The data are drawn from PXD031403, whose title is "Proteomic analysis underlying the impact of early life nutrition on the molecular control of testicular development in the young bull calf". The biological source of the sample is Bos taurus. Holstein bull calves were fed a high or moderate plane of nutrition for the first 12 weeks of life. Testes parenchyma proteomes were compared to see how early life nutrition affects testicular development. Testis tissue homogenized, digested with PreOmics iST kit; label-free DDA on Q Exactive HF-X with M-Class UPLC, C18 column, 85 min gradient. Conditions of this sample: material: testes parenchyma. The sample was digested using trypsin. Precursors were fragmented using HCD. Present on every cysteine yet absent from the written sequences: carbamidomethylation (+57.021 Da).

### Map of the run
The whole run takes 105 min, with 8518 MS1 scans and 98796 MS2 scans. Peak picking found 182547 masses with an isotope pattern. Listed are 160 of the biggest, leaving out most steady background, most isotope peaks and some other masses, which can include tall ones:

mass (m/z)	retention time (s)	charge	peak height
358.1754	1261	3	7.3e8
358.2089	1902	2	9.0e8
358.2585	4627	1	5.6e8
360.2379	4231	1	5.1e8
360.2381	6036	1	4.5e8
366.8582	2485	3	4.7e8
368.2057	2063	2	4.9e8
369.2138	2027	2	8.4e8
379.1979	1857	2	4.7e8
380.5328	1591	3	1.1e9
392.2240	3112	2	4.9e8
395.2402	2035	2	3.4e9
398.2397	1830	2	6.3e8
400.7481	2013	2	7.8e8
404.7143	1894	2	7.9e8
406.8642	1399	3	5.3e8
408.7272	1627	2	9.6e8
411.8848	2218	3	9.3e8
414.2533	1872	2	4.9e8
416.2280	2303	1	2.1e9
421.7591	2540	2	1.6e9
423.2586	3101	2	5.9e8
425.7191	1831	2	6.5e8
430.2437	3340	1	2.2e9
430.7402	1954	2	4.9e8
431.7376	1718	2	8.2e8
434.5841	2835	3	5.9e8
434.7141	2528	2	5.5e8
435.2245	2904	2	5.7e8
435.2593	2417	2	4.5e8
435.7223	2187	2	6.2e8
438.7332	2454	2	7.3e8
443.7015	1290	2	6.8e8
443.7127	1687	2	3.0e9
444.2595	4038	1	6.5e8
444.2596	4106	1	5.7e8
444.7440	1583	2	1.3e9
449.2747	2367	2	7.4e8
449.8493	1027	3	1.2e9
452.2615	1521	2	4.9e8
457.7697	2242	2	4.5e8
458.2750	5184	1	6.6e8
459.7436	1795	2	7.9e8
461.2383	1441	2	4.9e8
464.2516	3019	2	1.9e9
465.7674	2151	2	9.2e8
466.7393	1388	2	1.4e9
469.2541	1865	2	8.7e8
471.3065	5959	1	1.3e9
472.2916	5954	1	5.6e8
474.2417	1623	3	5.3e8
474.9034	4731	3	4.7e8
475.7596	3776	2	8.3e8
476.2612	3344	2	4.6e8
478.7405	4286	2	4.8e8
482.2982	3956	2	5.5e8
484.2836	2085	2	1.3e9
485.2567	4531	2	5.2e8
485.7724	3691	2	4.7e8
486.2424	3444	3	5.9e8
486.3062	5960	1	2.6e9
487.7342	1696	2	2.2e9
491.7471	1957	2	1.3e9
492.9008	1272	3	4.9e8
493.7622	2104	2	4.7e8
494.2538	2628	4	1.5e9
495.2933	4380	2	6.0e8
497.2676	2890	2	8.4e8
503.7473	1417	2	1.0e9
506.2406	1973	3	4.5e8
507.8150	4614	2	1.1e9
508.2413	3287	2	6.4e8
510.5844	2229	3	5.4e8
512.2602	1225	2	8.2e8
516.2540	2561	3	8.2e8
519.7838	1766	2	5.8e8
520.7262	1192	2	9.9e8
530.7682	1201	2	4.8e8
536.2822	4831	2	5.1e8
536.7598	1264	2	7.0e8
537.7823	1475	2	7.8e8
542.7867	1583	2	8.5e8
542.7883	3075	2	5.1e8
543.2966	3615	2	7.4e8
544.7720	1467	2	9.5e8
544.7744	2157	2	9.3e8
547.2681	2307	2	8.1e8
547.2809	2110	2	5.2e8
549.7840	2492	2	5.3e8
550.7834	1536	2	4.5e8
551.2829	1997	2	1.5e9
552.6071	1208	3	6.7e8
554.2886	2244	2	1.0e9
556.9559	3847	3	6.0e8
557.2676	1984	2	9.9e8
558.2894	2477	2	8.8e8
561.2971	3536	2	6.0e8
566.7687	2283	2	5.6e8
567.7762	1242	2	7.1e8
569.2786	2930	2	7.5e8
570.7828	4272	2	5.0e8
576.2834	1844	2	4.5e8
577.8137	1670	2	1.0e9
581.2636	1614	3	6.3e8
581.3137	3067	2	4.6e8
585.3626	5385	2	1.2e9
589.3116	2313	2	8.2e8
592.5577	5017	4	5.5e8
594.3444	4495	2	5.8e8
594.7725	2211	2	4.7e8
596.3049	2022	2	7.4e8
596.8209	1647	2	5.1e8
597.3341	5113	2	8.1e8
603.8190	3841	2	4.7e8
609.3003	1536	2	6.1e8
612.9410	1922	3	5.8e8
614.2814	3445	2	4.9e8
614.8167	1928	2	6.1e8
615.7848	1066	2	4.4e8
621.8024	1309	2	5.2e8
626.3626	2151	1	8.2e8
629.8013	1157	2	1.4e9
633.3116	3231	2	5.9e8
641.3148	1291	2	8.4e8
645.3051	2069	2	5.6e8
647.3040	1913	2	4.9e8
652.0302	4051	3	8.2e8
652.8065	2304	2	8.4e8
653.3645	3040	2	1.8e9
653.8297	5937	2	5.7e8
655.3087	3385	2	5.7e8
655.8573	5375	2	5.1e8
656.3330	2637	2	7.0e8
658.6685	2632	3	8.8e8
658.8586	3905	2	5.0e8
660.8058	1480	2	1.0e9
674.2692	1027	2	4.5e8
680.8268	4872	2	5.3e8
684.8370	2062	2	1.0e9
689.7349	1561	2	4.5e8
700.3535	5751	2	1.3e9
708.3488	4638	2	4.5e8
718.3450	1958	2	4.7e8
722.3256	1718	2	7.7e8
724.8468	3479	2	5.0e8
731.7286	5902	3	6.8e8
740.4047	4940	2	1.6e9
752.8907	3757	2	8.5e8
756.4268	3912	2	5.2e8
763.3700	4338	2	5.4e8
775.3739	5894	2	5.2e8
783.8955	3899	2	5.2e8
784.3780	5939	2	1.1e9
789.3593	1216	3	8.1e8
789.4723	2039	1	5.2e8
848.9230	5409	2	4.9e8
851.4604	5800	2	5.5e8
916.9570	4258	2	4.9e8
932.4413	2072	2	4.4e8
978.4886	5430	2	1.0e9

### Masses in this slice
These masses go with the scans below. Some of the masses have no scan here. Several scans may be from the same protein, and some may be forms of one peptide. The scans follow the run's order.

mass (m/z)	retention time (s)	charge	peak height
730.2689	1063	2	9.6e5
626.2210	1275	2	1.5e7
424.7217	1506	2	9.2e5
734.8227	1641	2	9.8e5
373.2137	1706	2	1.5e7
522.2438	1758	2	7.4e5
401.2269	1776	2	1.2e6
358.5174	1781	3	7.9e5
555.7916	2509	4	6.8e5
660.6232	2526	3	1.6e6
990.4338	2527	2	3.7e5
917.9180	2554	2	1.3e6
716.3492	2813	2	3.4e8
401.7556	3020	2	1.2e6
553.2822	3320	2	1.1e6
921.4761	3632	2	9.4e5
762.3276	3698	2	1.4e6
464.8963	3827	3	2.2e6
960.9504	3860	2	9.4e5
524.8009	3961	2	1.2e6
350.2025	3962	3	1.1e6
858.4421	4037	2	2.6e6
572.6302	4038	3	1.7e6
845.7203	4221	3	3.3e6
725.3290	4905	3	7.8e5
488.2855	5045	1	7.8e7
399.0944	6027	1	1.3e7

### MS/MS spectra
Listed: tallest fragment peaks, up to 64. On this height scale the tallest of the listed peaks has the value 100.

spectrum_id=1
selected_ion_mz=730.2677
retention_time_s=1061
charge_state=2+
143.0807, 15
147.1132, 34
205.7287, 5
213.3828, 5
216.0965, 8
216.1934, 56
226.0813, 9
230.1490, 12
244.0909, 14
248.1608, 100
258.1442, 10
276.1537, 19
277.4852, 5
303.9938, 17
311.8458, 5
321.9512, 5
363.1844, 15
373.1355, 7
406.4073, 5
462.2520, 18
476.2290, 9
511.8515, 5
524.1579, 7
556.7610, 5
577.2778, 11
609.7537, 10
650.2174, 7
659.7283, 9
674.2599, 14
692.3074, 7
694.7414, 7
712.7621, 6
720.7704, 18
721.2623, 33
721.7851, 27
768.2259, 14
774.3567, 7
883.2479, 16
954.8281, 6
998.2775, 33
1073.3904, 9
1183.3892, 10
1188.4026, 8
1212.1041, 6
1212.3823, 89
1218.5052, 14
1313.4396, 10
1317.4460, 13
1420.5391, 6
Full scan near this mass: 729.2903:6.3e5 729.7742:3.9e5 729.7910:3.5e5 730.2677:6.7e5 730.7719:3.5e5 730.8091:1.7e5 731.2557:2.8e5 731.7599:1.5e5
Fragment annotation: 147.1132 = y1, 248.1608 = y2, 363.1844 = y3, 462.2520 = y4, 577.2778 = y5, 692.3074 = y6, 1073.3904 = y9, 1188.4026 = y10, 1317.4460 = y11, 694.7414 = y12++, 143.0807 = b2, 524.1579 = b5, 768.2259 = b7, 883.2479 = b8, 998.2775 = b9, 1212.3823 = b11, 1313.4396 = b12, 230.1490 = y2-H2O, 650.2174 = y11-H2O++, 721.2623 = p-H2O++
Peptide call: AAEDDEDDDVDTK and a sodium ion in place of a proton (+21.982 Da), position not fixed by the fragments
Confidence: good

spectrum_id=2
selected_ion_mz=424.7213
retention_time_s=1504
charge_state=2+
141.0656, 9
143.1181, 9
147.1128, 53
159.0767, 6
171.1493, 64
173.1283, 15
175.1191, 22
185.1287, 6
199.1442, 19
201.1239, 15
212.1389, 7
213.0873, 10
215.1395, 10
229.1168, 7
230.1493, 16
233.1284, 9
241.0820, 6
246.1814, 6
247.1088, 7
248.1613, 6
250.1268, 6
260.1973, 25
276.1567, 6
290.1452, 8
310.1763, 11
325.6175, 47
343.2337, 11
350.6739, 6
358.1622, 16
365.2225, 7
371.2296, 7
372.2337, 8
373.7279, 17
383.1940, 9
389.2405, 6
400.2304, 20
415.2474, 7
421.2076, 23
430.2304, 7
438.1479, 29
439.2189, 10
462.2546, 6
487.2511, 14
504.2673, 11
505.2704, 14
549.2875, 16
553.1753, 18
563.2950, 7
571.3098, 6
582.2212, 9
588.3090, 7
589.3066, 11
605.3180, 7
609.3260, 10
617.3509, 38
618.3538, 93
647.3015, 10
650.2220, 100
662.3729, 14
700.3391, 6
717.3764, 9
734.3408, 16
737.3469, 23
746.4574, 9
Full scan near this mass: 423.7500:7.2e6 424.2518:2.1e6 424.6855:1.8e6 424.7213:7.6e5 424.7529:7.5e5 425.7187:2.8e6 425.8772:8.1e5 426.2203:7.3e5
Fragment annotation: 147.1128 = y1, 246.1814 = y2, 462.2546 = y4, 549.2875 = y5, 662.3729 = y6, 159.0767 = a2
Peptide call: ADLSSEVK
Confidence: good

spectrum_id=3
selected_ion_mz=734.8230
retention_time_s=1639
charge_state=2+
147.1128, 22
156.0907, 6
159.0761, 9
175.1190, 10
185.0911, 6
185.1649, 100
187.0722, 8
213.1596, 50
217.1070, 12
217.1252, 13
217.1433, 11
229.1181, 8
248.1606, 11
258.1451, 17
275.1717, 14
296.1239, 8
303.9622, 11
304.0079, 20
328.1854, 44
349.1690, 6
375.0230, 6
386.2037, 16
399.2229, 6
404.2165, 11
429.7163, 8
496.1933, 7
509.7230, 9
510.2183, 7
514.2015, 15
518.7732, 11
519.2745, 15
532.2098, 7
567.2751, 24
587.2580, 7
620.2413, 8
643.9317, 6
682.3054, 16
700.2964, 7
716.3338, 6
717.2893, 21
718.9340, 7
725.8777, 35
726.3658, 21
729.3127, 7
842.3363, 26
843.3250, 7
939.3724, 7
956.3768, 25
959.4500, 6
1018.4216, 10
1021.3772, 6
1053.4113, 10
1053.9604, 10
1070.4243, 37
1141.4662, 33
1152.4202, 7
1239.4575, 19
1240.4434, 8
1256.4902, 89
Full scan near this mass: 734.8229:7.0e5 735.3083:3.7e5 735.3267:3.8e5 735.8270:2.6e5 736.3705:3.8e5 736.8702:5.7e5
Fragment annotation: 147.1128 = y1, 275.1717 = y2, 404.2165 = y3, 567.2751 = y4, 682.3054 = y5, 842.3363 = y6, 956.3768 = y7, 1070.4243 = y8, 1141.4662 = y9, 1256.4902 = y10, 213.1596 = b2, 328.1854 = b3, 399.2229 = b4, 258.1451 = y2-NH3, 386.2037 = y3-H2O, 1053.4113 = y8-NH3, 1239.4575 = y10-NH3, 620.2413 = y10-NH3++, 185.1649 = a2, 159.0761 = int. DA-CO, 187.0722 = int. DA, 229.1181 = int. LD
Peptide call: VLDANNCDYEQK
Confidence: firm

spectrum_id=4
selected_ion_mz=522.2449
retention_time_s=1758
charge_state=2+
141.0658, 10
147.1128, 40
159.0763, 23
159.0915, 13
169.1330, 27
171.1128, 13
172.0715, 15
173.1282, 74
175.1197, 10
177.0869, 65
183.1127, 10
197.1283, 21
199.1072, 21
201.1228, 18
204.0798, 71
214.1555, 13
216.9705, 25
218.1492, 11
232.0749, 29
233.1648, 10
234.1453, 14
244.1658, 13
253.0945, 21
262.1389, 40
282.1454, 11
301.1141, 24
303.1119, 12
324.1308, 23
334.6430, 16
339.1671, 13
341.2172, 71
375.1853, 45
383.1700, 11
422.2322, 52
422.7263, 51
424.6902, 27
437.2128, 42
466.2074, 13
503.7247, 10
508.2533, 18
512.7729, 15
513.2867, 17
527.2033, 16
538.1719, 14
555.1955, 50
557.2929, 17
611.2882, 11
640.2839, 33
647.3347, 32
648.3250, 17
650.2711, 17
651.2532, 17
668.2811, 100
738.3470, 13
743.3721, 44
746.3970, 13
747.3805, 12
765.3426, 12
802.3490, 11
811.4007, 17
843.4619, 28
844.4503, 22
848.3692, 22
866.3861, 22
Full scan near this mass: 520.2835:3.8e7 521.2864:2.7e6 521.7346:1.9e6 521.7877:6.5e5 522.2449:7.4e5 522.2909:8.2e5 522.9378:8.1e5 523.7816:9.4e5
Fragment annotation: 147.1128 = y1, 244.1658 = y2, 341.2172 = y3, 557.2929 = y5, 743.3721 = y6, 172.0715 = b2, 301.1141 = b3, 159.0915 = imm. W
Peptide call: NGEWSEPPK
Confidence: good

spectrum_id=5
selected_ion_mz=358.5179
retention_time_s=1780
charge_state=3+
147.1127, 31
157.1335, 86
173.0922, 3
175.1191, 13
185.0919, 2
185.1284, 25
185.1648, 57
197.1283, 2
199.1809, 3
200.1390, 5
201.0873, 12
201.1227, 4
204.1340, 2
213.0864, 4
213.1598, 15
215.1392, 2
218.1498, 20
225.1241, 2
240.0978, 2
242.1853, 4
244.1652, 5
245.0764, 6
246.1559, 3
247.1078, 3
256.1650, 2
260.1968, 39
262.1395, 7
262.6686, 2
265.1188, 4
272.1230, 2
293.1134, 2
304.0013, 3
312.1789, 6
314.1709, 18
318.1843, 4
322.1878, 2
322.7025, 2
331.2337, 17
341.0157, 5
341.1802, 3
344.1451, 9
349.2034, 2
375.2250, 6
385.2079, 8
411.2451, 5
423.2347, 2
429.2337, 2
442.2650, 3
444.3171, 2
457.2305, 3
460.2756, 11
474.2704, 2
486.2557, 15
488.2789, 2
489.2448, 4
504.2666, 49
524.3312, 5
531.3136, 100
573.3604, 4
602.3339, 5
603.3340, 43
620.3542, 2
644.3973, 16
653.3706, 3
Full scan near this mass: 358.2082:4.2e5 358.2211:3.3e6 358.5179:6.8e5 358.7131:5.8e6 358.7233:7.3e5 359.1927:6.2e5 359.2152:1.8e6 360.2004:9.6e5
Fragment annotation: 175.1191 = y1, 312.1789 = y2, 411.2451 = y3, 524.3312 = y4, 262.6686 = y4++, 653.3706 = y5, 318.1843 = y5-H2O++, 240.0978 = b2-H2O
Peptide call: EQYELVHR
Confidence: good

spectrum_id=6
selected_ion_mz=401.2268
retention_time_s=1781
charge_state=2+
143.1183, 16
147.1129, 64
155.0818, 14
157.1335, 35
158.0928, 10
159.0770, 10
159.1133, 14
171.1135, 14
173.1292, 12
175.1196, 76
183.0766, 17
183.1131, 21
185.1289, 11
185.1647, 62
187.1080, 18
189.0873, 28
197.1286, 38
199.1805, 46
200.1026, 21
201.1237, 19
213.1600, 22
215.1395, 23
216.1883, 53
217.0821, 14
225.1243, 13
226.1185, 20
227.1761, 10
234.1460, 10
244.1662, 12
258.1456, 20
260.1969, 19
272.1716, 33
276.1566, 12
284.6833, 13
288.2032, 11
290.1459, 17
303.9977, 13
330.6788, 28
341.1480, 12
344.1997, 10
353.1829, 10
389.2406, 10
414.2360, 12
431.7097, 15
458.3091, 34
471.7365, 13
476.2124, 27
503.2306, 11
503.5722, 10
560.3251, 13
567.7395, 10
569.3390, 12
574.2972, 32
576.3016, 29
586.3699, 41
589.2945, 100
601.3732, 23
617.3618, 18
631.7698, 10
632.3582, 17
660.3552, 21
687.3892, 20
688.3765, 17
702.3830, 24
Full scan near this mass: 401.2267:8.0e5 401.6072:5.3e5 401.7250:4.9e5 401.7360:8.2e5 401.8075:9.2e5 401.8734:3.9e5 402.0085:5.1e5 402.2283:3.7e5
Fragment annotation: 175.1196 = y1, 290.1459 = y2, 476.2124 = y4, 589.2945 = y5, 702.3830 = y6, 213.1600 = b2, 158.0928 = y1-NH3, 185.1647 = a2
Peptide call: VILGEDR
Confidence: good

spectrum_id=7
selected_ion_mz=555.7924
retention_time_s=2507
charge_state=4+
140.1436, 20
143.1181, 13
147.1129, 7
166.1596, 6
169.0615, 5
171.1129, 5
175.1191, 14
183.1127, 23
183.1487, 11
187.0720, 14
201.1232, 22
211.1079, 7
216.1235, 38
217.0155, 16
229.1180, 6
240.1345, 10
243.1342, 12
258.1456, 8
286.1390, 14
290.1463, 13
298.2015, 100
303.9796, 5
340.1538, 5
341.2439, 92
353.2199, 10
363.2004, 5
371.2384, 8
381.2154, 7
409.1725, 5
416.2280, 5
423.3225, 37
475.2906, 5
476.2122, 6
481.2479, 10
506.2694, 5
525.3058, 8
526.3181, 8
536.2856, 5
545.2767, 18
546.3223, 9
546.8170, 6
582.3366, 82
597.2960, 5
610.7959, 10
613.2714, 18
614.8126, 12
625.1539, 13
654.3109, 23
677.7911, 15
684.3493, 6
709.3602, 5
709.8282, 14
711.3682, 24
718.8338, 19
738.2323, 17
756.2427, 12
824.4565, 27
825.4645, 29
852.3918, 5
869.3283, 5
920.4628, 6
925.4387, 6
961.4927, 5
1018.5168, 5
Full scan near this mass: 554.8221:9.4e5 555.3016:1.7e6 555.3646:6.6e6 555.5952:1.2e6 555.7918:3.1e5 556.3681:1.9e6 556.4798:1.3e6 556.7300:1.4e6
Fragment annotation: none
Peptide call: unknown

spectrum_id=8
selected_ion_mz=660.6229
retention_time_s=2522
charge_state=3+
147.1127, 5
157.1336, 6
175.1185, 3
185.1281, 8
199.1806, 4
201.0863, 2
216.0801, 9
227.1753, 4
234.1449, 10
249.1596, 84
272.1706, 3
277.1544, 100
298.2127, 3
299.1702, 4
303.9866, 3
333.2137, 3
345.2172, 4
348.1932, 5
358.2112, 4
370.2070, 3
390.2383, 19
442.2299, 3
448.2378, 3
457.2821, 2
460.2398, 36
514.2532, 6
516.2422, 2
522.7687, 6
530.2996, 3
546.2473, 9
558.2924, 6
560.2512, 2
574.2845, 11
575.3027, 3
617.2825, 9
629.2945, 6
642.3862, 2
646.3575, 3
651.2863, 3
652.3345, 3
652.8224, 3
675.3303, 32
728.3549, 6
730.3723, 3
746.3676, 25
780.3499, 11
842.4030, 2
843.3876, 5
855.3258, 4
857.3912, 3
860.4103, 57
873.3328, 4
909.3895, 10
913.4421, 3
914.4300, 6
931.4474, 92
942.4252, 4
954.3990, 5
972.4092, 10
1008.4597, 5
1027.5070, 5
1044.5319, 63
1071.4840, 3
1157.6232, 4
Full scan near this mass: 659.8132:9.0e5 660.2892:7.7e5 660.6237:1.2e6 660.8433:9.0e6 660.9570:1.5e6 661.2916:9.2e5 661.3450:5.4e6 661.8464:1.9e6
Fragment annotation: 175.1185 = y1, 272.1706 = y2, 546.2473 = y4, 617.2825 = y5, 780.3499 = y6, 909.3895 = y7, 1008.4597 = y8, 873.3328 = b7, 972.4092 = b8, 1071.4840 = b9, 855.3258 = b7-H2O, 954.3990 = b8-H2O
Peptide call: EEYAHNEVVEYACNPR
Confidence: good

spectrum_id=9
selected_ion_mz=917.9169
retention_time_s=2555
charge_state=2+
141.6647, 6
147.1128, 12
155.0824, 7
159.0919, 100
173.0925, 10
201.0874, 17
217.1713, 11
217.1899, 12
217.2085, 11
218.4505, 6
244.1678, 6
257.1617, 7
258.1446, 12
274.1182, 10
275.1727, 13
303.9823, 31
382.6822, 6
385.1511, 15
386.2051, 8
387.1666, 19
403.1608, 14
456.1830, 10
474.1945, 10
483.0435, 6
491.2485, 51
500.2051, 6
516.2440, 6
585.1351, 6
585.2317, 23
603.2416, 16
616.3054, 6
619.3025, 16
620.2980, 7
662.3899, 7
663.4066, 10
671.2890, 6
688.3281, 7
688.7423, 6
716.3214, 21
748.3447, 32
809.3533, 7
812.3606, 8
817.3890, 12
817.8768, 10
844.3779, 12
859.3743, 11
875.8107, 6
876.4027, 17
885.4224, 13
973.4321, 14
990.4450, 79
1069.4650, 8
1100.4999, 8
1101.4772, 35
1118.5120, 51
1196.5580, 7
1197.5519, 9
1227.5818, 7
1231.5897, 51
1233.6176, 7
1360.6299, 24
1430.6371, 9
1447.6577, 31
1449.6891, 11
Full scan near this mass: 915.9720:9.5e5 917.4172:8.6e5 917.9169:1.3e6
Fragment annotation: 147.1128 = y1, 275.1727 = y2, 491.2485 = y4, 619.3025 = y5, 748.3447 = y6, 876.4027 = y7, 990.4450 = y8, 1118.5120 = y9, 1231.5897 = y10, 616.3054 = y10++, 1360.6299 = y11, 1447.6577 = y12, 817.3890 = y13++, 201.0874 = b2, 387.1666 = b3, 474.1945 = b4, 603.2416 = b5, 716.3214 = b6, 844.3779 = b7, 1430.6371 = b12, 257.1617 = y2-H2O, 258.1446 = y2-NH3, 386.2051 = y3-H2O, 859.3743 = y7-NH3, 973.4321 = y8-NH3, 1100.4999 = y9-H2O, 1101.4772 = y9-NH3, 456.1830 = b4-H2O, 585.2317 = b5-H2O, 1069.4650 = b9-NH3, 173.0925 = a2, 688.3281 = a6, 274.1182 = int. WS, 385.1511 = int. EWS-H2O, 403.1608 = int. EWS, 516.2440 = int. WSEL, 159.0919 = imm. W
Peptide call: AEWSELQNQEQSEQK via the M+1 peak
Confidence: firm

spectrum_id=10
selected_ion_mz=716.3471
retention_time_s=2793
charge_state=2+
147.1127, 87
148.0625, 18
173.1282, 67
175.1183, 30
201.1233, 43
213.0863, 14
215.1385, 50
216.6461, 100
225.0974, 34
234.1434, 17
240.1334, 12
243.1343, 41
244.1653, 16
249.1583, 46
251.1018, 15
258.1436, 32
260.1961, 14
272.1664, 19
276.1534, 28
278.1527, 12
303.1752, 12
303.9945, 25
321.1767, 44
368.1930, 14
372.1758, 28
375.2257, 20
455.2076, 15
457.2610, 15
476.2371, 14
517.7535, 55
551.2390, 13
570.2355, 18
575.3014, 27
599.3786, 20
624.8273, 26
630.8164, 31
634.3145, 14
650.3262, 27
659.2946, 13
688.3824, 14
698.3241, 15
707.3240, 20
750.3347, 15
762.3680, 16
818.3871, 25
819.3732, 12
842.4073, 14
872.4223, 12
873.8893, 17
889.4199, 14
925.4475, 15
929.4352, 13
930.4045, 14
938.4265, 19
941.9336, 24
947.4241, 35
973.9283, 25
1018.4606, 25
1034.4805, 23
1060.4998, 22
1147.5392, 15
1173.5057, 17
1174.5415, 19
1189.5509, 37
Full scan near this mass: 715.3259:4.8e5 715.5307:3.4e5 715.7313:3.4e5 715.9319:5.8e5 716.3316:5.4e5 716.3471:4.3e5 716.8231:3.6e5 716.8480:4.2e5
Fragment annotation: 147.1127 = y1, 476.2371 = y4, 575.3014 = y5, 818.3871 = y7, 947.4241 = y8, 1060.4998 = y9, 1189.5509 = y10, 243.1343 = b2, 372.1758 = b3, 201.1233 = y2-NH3, 929.4352 = y8-H2O, 930.4045 = y8-NH3, 215.1385 = a2
Peptide call: IEELENEVEEAK
Confidence: good

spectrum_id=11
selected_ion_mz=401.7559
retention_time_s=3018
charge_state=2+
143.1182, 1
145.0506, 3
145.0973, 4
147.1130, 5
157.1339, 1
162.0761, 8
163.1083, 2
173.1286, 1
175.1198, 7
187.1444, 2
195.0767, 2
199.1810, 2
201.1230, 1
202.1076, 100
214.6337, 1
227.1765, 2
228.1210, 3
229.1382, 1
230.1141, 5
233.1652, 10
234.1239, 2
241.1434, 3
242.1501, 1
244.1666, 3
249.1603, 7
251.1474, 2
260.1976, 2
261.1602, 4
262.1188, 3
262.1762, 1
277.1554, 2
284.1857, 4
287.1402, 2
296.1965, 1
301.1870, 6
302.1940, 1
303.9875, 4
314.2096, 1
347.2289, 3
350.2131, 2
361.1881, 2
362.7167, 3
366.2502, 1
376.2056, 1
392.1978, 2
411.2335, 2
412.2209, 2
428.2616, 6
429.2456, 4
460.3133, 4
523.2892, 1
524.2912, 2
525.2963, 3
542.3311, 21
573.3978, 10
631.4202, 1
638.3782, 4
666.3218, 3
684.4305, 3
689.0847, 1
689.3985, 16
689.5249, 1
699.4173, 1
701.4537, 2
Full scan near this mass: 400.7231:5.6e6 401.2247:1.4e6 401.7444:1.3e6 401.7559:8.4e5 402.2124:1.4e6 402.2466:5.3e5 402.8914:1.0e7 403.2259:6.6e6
Fragment annotation: 147.1130 = y1, 260.1976 = y2, 347.2289 = y3, 460.3133 = y4, 573.3978 = y5, 701.4537 = y6, 230.1141 = b2, 684.4305 = y6-NH3
Peptide call: TQLLSIK
Confidence: good

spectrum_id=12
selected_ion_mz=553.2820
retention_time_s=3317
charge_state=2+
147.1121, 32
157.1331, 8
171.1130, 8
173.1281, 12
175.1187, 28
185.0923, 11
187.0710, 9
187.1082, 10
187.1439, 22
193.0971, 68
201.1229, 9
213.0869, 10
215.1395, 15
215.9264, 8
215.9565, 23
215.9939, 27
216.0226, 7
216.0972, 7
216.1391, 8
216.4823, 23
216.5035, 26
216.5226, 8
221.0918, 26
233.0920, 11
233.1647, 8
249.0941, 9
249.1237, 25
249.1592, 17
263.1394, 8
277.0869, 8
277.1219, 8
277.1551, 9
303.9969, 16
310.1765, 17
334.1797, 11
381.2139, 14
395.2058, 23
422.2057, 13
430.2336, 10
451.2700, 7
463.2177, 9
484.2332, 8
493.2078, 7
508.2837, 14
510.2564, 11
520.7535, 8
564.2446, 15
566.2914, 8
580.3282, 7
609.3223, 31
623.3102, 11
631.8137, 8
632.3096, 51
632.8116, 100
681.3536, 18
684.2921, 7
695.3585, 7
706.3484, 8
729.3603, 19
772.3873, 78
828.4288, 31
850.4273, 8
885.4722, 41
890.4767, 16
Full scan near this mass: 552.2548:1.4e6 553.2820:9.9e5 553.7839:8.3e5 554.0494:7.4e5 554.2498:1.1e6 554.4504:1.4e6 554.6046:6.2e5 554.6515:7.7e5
Fragment annotation: 147.1121 = y1, 310.1765 = y2, 381.2139 = y3, 510.2564 = y4, 609.3223 = y5, 772.3873 = y6, 885.4722 = y7, 221.0918 = b2, 334.1797 = b3, 193.0971 = a2, 463.2177 = int. YVEA
Peptide call: GYIYVEAYK
Confidence: firm

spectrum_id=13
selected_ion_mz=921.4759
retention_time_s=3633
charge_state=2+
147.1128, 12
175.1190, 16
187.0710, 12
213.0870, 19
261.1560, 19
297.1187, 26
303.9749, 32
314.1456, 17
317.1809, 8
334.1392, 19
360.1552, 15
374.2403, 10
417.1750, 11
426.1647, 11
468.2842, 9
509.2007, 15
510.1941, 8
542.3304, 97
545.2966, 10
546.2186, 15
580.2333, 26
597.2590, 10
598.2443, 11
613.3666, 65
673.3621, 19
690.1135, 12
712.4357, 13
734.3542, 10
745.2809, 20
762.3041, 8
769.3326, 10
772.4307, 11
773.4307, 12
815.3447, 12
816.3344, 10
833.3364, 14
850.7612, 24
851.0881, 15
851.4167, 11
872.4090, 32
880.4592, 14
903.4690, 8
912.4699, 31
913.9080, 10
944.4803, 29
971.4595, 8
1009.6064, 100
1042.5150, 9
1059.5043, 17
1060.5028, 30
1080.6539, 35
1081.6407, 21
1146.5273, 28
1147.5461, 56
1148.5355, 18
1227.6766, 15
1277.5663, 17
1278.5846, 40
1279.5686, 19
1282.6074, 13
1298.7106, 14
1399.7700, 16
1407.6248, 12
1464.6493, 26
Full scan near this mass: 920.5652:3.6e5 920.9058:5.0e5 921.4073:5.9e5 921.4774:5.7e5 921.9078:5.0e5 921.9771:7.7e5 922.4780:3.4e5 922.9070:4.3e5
Fragment annotation: none
Peptide call: not identified

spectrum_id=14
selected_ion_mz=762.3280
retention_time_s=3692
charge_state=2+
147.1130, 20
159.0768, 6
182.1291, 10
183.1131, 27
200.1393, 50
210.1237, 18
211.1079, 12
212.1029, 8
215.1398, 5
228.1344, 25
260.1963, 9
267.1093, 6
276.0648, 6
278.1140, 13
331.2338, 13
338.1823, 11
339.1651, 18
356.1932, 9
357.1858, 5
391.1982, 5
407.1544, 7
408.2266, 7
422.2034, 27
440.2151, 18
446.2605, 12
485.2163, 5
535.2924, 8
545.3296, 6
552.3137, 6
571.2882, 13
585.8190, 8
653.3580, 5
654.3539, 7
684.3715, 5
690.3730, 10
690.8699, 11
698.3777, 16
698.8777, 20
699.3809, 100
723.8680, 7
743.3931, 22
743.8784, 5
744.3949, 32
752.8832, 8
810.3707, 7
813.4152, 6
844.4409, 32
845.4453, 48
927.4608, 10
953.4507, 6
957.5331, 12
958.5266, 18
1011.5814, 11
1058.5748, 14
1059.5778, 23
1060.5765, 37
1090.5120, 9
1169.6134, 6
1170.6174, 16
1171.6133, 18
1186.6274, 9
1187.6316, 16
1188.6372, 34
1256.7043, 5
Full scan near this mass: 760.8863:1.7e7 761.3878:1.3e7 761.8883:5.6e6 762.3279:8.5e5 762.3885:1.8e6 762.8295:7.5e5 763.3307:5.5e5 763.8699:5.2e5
Fragment annotation: 147.1130 = y1, 408.2266 = y3, 571.2882 = y4, 684.3715 = y5, 813.4152 = y6, 927.4608 = y7, 1090.5120 = y8, 159.0768 = b2, 391.1982 = y3-NH3
Peptide call: SADCYNEIYNFK
Confidence: good

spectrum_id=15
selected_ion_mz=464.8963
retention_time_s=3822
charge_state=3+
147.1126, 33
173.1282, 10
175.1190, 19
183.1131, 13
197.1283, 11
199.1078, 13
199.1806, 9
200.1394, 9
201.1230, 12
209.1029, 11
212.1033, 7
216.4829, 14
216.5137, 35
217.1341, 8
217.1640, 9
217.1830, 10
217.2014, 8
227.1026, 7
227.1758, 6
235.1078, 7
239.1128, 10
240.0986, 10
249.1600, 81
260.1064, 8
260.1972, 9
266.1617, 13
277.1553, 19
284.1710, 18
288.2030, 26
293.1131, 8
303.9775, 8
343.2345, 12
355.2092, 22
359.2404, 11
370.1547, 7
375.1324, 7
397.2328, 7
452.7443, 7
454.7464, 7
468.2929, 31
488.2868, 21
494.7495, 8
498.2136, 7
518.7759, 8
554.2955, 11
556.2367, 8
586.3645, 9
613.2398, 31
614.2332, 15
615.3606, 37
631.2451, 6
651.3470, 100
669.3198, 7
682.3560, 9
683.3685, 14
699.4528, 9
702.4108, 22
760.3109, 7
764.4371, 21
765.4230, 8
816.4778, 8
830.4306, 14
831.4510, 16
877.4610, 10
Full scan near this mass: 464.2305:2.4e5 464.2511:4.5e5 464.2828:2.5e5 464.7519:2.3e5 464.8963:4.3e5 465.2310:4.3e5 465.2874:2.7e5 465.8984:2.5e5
Fragment annotation: 147.1126 = y1, 284.1710 = y2, 355.2092 = y3, 468.2929 = y4, 615.3606 = y5, 877.4610 = y7, 631.2451 = b5, 266.1617 = y2-H2O, 494.7495 = y8-NH3++, 239.1128 = b2-H2O, 240.0986 = b2-NH3, 370.1547 = b3-H2O, 498.2136 = b4-H2O, 613.2398 = b5-H2O, 760.3109 = b6-H2O, 375.1324 = int. MQD
Peptide call: QQMQDFFLAHK
Confidence: firm

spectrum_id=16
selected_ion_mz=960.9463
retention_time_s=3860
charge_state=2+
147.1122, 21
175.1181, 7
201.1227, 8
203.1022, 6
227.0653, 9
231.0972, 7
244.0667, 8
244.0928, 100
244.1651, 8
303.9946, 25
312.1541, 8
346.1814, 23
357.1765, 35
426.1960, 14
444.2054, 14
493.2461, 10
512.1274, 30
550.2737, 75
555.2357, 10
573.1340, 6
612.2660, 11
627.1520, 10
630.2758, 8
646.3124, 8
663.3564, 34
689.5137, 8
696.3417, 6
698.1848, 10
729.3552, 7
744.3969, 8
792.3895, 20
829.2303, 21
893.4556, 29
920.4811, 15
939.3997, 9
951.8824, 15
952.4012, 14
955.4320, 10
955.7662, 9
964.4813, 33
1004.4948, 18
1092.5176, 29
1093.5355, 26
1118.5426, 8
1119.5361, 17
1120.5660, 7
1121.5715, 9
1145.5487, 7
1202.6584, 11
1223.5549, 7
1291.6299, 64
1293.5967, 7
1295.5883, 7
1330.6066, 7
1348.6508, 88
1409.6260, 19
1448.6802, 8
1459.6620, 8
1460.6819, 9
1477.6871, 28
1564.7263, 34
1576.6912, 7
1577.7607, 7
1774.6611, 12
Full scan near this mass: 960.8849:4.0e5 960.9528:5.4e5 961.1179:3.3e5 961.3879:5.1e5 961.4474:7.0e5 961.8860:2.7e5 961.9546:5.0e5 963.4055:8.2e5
Fragment annotation: 175.1181 = y1, 346.1814 = y3, 493.2461 = y4, 550.2737 = y5, 663.3564 = y6, 792.3895 = y7, 893.4556 = y8, 964.4813 = y9, 1093.5355 = y10, 1291.6299 = y12, 646.3124 = y12++, 1348.6508 = y13, 1477.6871 = y14, 1564.7263 = y15, 244.0928 = b2, 357.1765 = b3, 444.2054 = b4, 630.2758 = b6, 1459.6620 = y14-H2O, 1460.6819 = y14-NH3, 227.0653 = b2-NH3, 426.1960 = b4-H2O, 555.2357 = b5-H2O, 612.2660 = b6-H2O, 939.3997 = b9-H2O, 201.1227 = int. LS, 203.1022 = int. TE-CO, 231.0972 = int. TE
Peptide call: DQLSEGPTEATEIGFGNR
Confidence: firm

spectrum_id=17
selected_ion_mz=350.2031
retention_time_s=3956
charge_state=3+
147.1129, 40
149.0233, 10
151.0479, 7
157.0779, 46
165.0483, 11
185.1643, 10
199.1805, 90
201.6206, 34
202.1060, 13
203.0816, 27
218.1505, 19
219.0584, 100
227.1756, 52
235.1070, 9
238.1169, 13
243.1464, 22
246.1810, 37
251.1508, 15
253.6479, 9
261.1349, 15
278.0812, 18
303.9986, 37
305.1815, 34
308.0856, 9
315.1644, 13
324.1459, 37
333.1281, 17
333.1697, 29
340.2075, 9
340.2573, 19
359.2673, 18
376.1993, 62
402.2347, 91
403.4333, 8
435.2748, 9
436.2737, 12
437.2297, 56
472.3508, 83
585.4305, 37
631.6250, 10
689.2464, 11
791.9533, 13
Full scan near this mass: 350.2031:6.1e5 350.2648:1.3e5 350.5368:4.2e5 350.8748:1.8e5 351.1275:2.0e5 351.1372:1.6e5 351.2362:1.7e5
Fragment annotation: 147.1129 = y1, 218.1505 = y2, 305.1815 = y3, 402.2347 = y4, 201.6206 = y4++, 324.1459 = b2, 437.2297 = b3
Peptide call: WHIPIPSAK
Confidence: firm

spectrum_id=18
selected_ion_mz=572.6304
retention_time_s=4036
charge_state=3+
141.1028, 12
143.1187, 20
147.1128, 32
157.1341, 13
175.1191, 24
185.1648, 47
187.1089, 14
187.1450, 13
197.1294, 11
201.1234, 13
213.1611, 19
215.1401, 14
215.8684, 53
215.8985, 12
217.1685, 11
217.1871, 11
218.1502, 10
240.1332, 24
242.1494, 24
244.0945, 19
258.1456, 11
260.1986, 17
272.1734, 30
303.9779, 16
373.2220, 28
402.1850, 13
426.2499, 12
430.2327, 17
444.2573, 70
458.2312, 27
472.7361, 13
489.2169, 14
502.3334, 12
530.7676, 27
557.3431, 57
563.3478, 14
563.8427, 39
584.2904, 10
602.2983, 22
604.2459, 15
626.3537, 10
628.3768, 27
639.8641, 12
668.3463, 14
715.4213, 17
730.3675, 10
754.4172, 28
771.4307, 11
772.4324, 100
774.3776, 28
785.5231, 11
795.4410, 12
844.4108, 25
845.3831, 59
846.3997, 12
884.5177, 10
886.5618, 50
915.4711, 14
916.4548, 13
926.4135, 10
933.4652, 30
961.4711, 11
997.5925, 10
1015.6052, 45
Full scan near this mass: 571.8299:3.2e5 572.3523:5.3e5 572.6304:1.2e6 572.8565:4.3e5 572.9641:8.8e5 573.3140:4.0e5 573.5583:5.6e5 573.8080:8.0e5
Fragment annotation: 175.1191 = y1, 272.1734 = y2, 373.2220 = y3, 444.2573 = y4, 557.3431 = y5, 628.3768 = y6, 715.4213 = y7, 772.4324 = y8, 242.1494 = b2, 402.1850 = b3, 489.2169 = b4, 602.2983 = b5, 730.3675 = b6, 845.3831 = b7, 426.2499 = y4-H2O, 754.4172 = y8-H2O, 584.2904 = b5-H2O
Peptide call: IQCSLQDVGSALATPR
Confidence: firm

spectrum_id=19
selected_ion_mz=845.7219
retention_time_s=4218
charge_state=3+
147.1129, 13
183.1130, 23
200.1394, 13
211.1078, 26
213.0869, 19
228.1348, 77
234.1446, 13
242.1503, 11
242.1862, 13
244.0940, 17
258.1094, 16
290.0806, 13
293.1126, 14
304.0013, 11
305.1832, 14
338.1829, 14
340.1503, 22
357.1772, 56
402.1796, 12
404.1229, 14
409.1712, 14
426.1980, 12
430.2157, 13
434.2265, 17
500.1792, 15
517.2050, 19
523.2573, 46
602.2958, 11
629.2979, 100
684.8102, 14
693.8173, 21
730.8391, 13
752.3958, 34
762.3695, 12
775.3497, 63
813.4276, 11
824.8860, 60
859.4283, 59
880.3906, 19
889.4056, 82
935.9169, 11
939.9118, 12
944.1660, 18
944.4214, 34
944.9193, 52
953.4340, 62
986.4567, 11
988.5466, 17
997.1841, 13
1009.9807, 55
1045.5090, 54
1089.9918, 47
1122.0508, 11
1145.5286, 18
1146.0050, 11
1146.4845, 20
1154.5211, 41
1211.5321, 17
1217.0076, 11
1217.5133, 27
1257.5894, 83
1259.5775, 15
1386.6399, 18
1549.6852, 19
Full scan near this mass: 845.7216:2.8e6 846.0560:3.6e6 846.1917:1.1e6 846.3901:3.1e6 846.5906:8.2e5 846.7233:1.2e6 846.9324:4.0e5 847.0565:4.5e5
Fragment annotation: 147.1129 = y1, 234.1446 = y2, 305.1832 = y3, 434.2265 = y4, 762.3695 = y7, 859.4283 = y8, 430.2157 = y8++, 1045.5090 = y9, 523.2573 = y9++, 1257.5894 = y11, 629.2979 = y11++, 1386.6399 = y12, 693.8173 = y12++, 1549.6852 = y13, 775.3497 = y13++, 824.8860 = y14++, 889.4056 = y15++, 953.4340 = y16++, 1009.9807 = y17++, 1089.9918 = y18++, 1154.5211 = y19++, 1211.5321 = y20++, 228.1348 = b2, 357.1772 = b3, 517.2050 = b4, 986.4567 = b8, 684.8102 = y12-H2O++, 880.3906 = y15-H2O++, 944.4214 = y16-H2O++, 944.9193 = y16-NH3++, 1146.0050 = y19-NH3++, 211.1078 = b2-NH3, 340.1503 = b3-NH3, 500.1792 = b4-NH3, 200.1394 = a2, 213.0869 = int. PD, 242.1503 = int. LQ, 244.0940 = int. NE, 258.1094 = int. QE, 290.0806 = int. EC, 293.1126 = int. YE, 402.1796 = int. CLQ, 404.1229 = int. NEC
Peptide call: LNECLQEVYEPDWPGRDEASK
Confidence: firm

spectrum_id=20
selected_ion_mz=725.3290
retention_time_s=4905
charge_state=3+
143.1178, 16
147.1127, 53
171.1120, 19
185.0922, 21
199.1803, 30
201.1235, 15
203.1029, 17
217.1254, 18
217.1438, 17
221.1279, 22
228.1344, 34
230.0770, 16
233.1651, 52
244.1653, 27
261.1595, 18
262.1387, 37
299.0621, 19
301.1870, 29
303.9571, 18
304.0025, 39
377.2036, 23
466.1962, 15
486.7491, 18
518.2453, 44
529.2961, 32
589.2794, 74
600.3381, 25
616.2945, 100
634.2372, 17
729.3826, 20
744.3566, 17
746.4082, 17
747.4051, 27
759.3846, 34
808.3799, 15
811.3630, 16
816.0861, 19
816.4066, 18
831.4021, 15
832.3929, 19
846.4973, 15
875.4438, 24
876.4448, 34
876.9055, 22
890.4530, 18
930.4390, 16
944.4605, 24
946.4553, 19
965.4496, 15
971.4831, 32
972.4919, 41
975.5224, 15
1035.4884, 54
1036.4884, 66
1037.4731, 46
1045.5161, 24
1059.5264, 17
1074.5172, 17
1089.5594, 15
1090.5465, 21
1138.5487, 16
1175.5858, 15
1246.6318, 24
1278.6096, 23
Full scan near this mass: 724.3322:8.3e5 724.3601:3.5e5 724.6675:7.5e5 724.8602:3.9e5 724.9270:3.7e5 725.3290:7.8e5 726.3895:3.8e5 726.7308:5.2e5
Fragment annotation: none
Peptide call: unknown

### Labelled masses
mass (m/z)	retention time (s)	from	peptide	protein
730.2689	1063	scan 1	AAEDDEDDDVDTK with a sodium ion in place of a proton (+21.982 Da) (unlocalised)	PTMA
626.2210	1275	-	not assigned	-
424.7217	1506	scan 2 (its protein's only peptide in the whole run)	ADLSSEVK	RIF1 (rests on one peptide)
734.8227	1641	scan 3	VLDANNCDYEQK	MARK1
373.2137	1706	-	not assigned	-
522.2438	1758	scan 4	NGEWSEPPK	a variant or close relative of CFH
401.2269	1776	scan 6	VILGEDR	SUPT5H
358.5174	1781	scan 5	EQYELVHR	PTPN12
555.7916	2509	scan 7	not assigned	-
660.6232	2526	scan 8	EEYAHNEVVEYACNPR	CFH
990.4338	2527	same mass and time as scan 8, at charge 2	EEYAHNEVVEYACNPR	CFH
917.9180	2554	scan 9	AEWSELQNQEQSEQK via the M+1 peak	PTPN12
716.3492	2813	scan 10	IEELENEVEEAK	CENPH
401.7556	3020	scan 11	TQLLSIK	IL1RAP
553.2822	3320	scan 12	GYIYVEAYK	SUPT5H
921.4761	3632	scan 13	not assigned	-
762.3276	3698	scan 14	SADCYNEIYNFK	TMEM87A
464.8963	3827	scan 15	QQMQDFFLAHK	SRRT
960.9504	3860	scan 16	DQLSEGPTEATEIGFGNR	PTPN12
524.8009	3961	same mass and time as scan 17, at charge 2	WHIPIPSAK	TMEM87A
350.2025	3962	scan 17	WHIPIPSAK	TMEM87A
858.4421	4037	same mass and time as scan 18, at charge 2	IQCSLQDVGSALATPR	MMAB
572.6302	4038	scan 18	IQCSLQDVGSALATPR	MMAB
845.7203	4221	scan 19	LNECLQEVYEPDWPGRDEASK	BIN1
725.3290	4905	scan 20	not assigned	-
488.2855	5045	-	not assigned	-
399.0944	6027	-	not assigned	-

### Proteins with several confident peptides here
- Scans 4 and 8: 2 peptides of Complement factor H (CFH, Q28085) or of its close relatives.
- Scans 5, 9 and 16: 3 peptides of protein-tyrosine-phosphatase (PTPN12, A0A3Q1M0B4). These scans cover residues 281-288, 699-713 and 750-767 of its 782 residues.
- Scans 6 and 12: 2 peptides of Transcription elongation factor SPT5 (SUPT5H, E1BC98). These scans cover residues 219-227 and 1039-1045 of its 1083 residues.
- Scans 14 and 17: 2 peptides of Transmembrane protein 87A (TMEM87A, A0AAA9TJA9). These scans cover residues 42-50 and 86-97 of its 556 residues.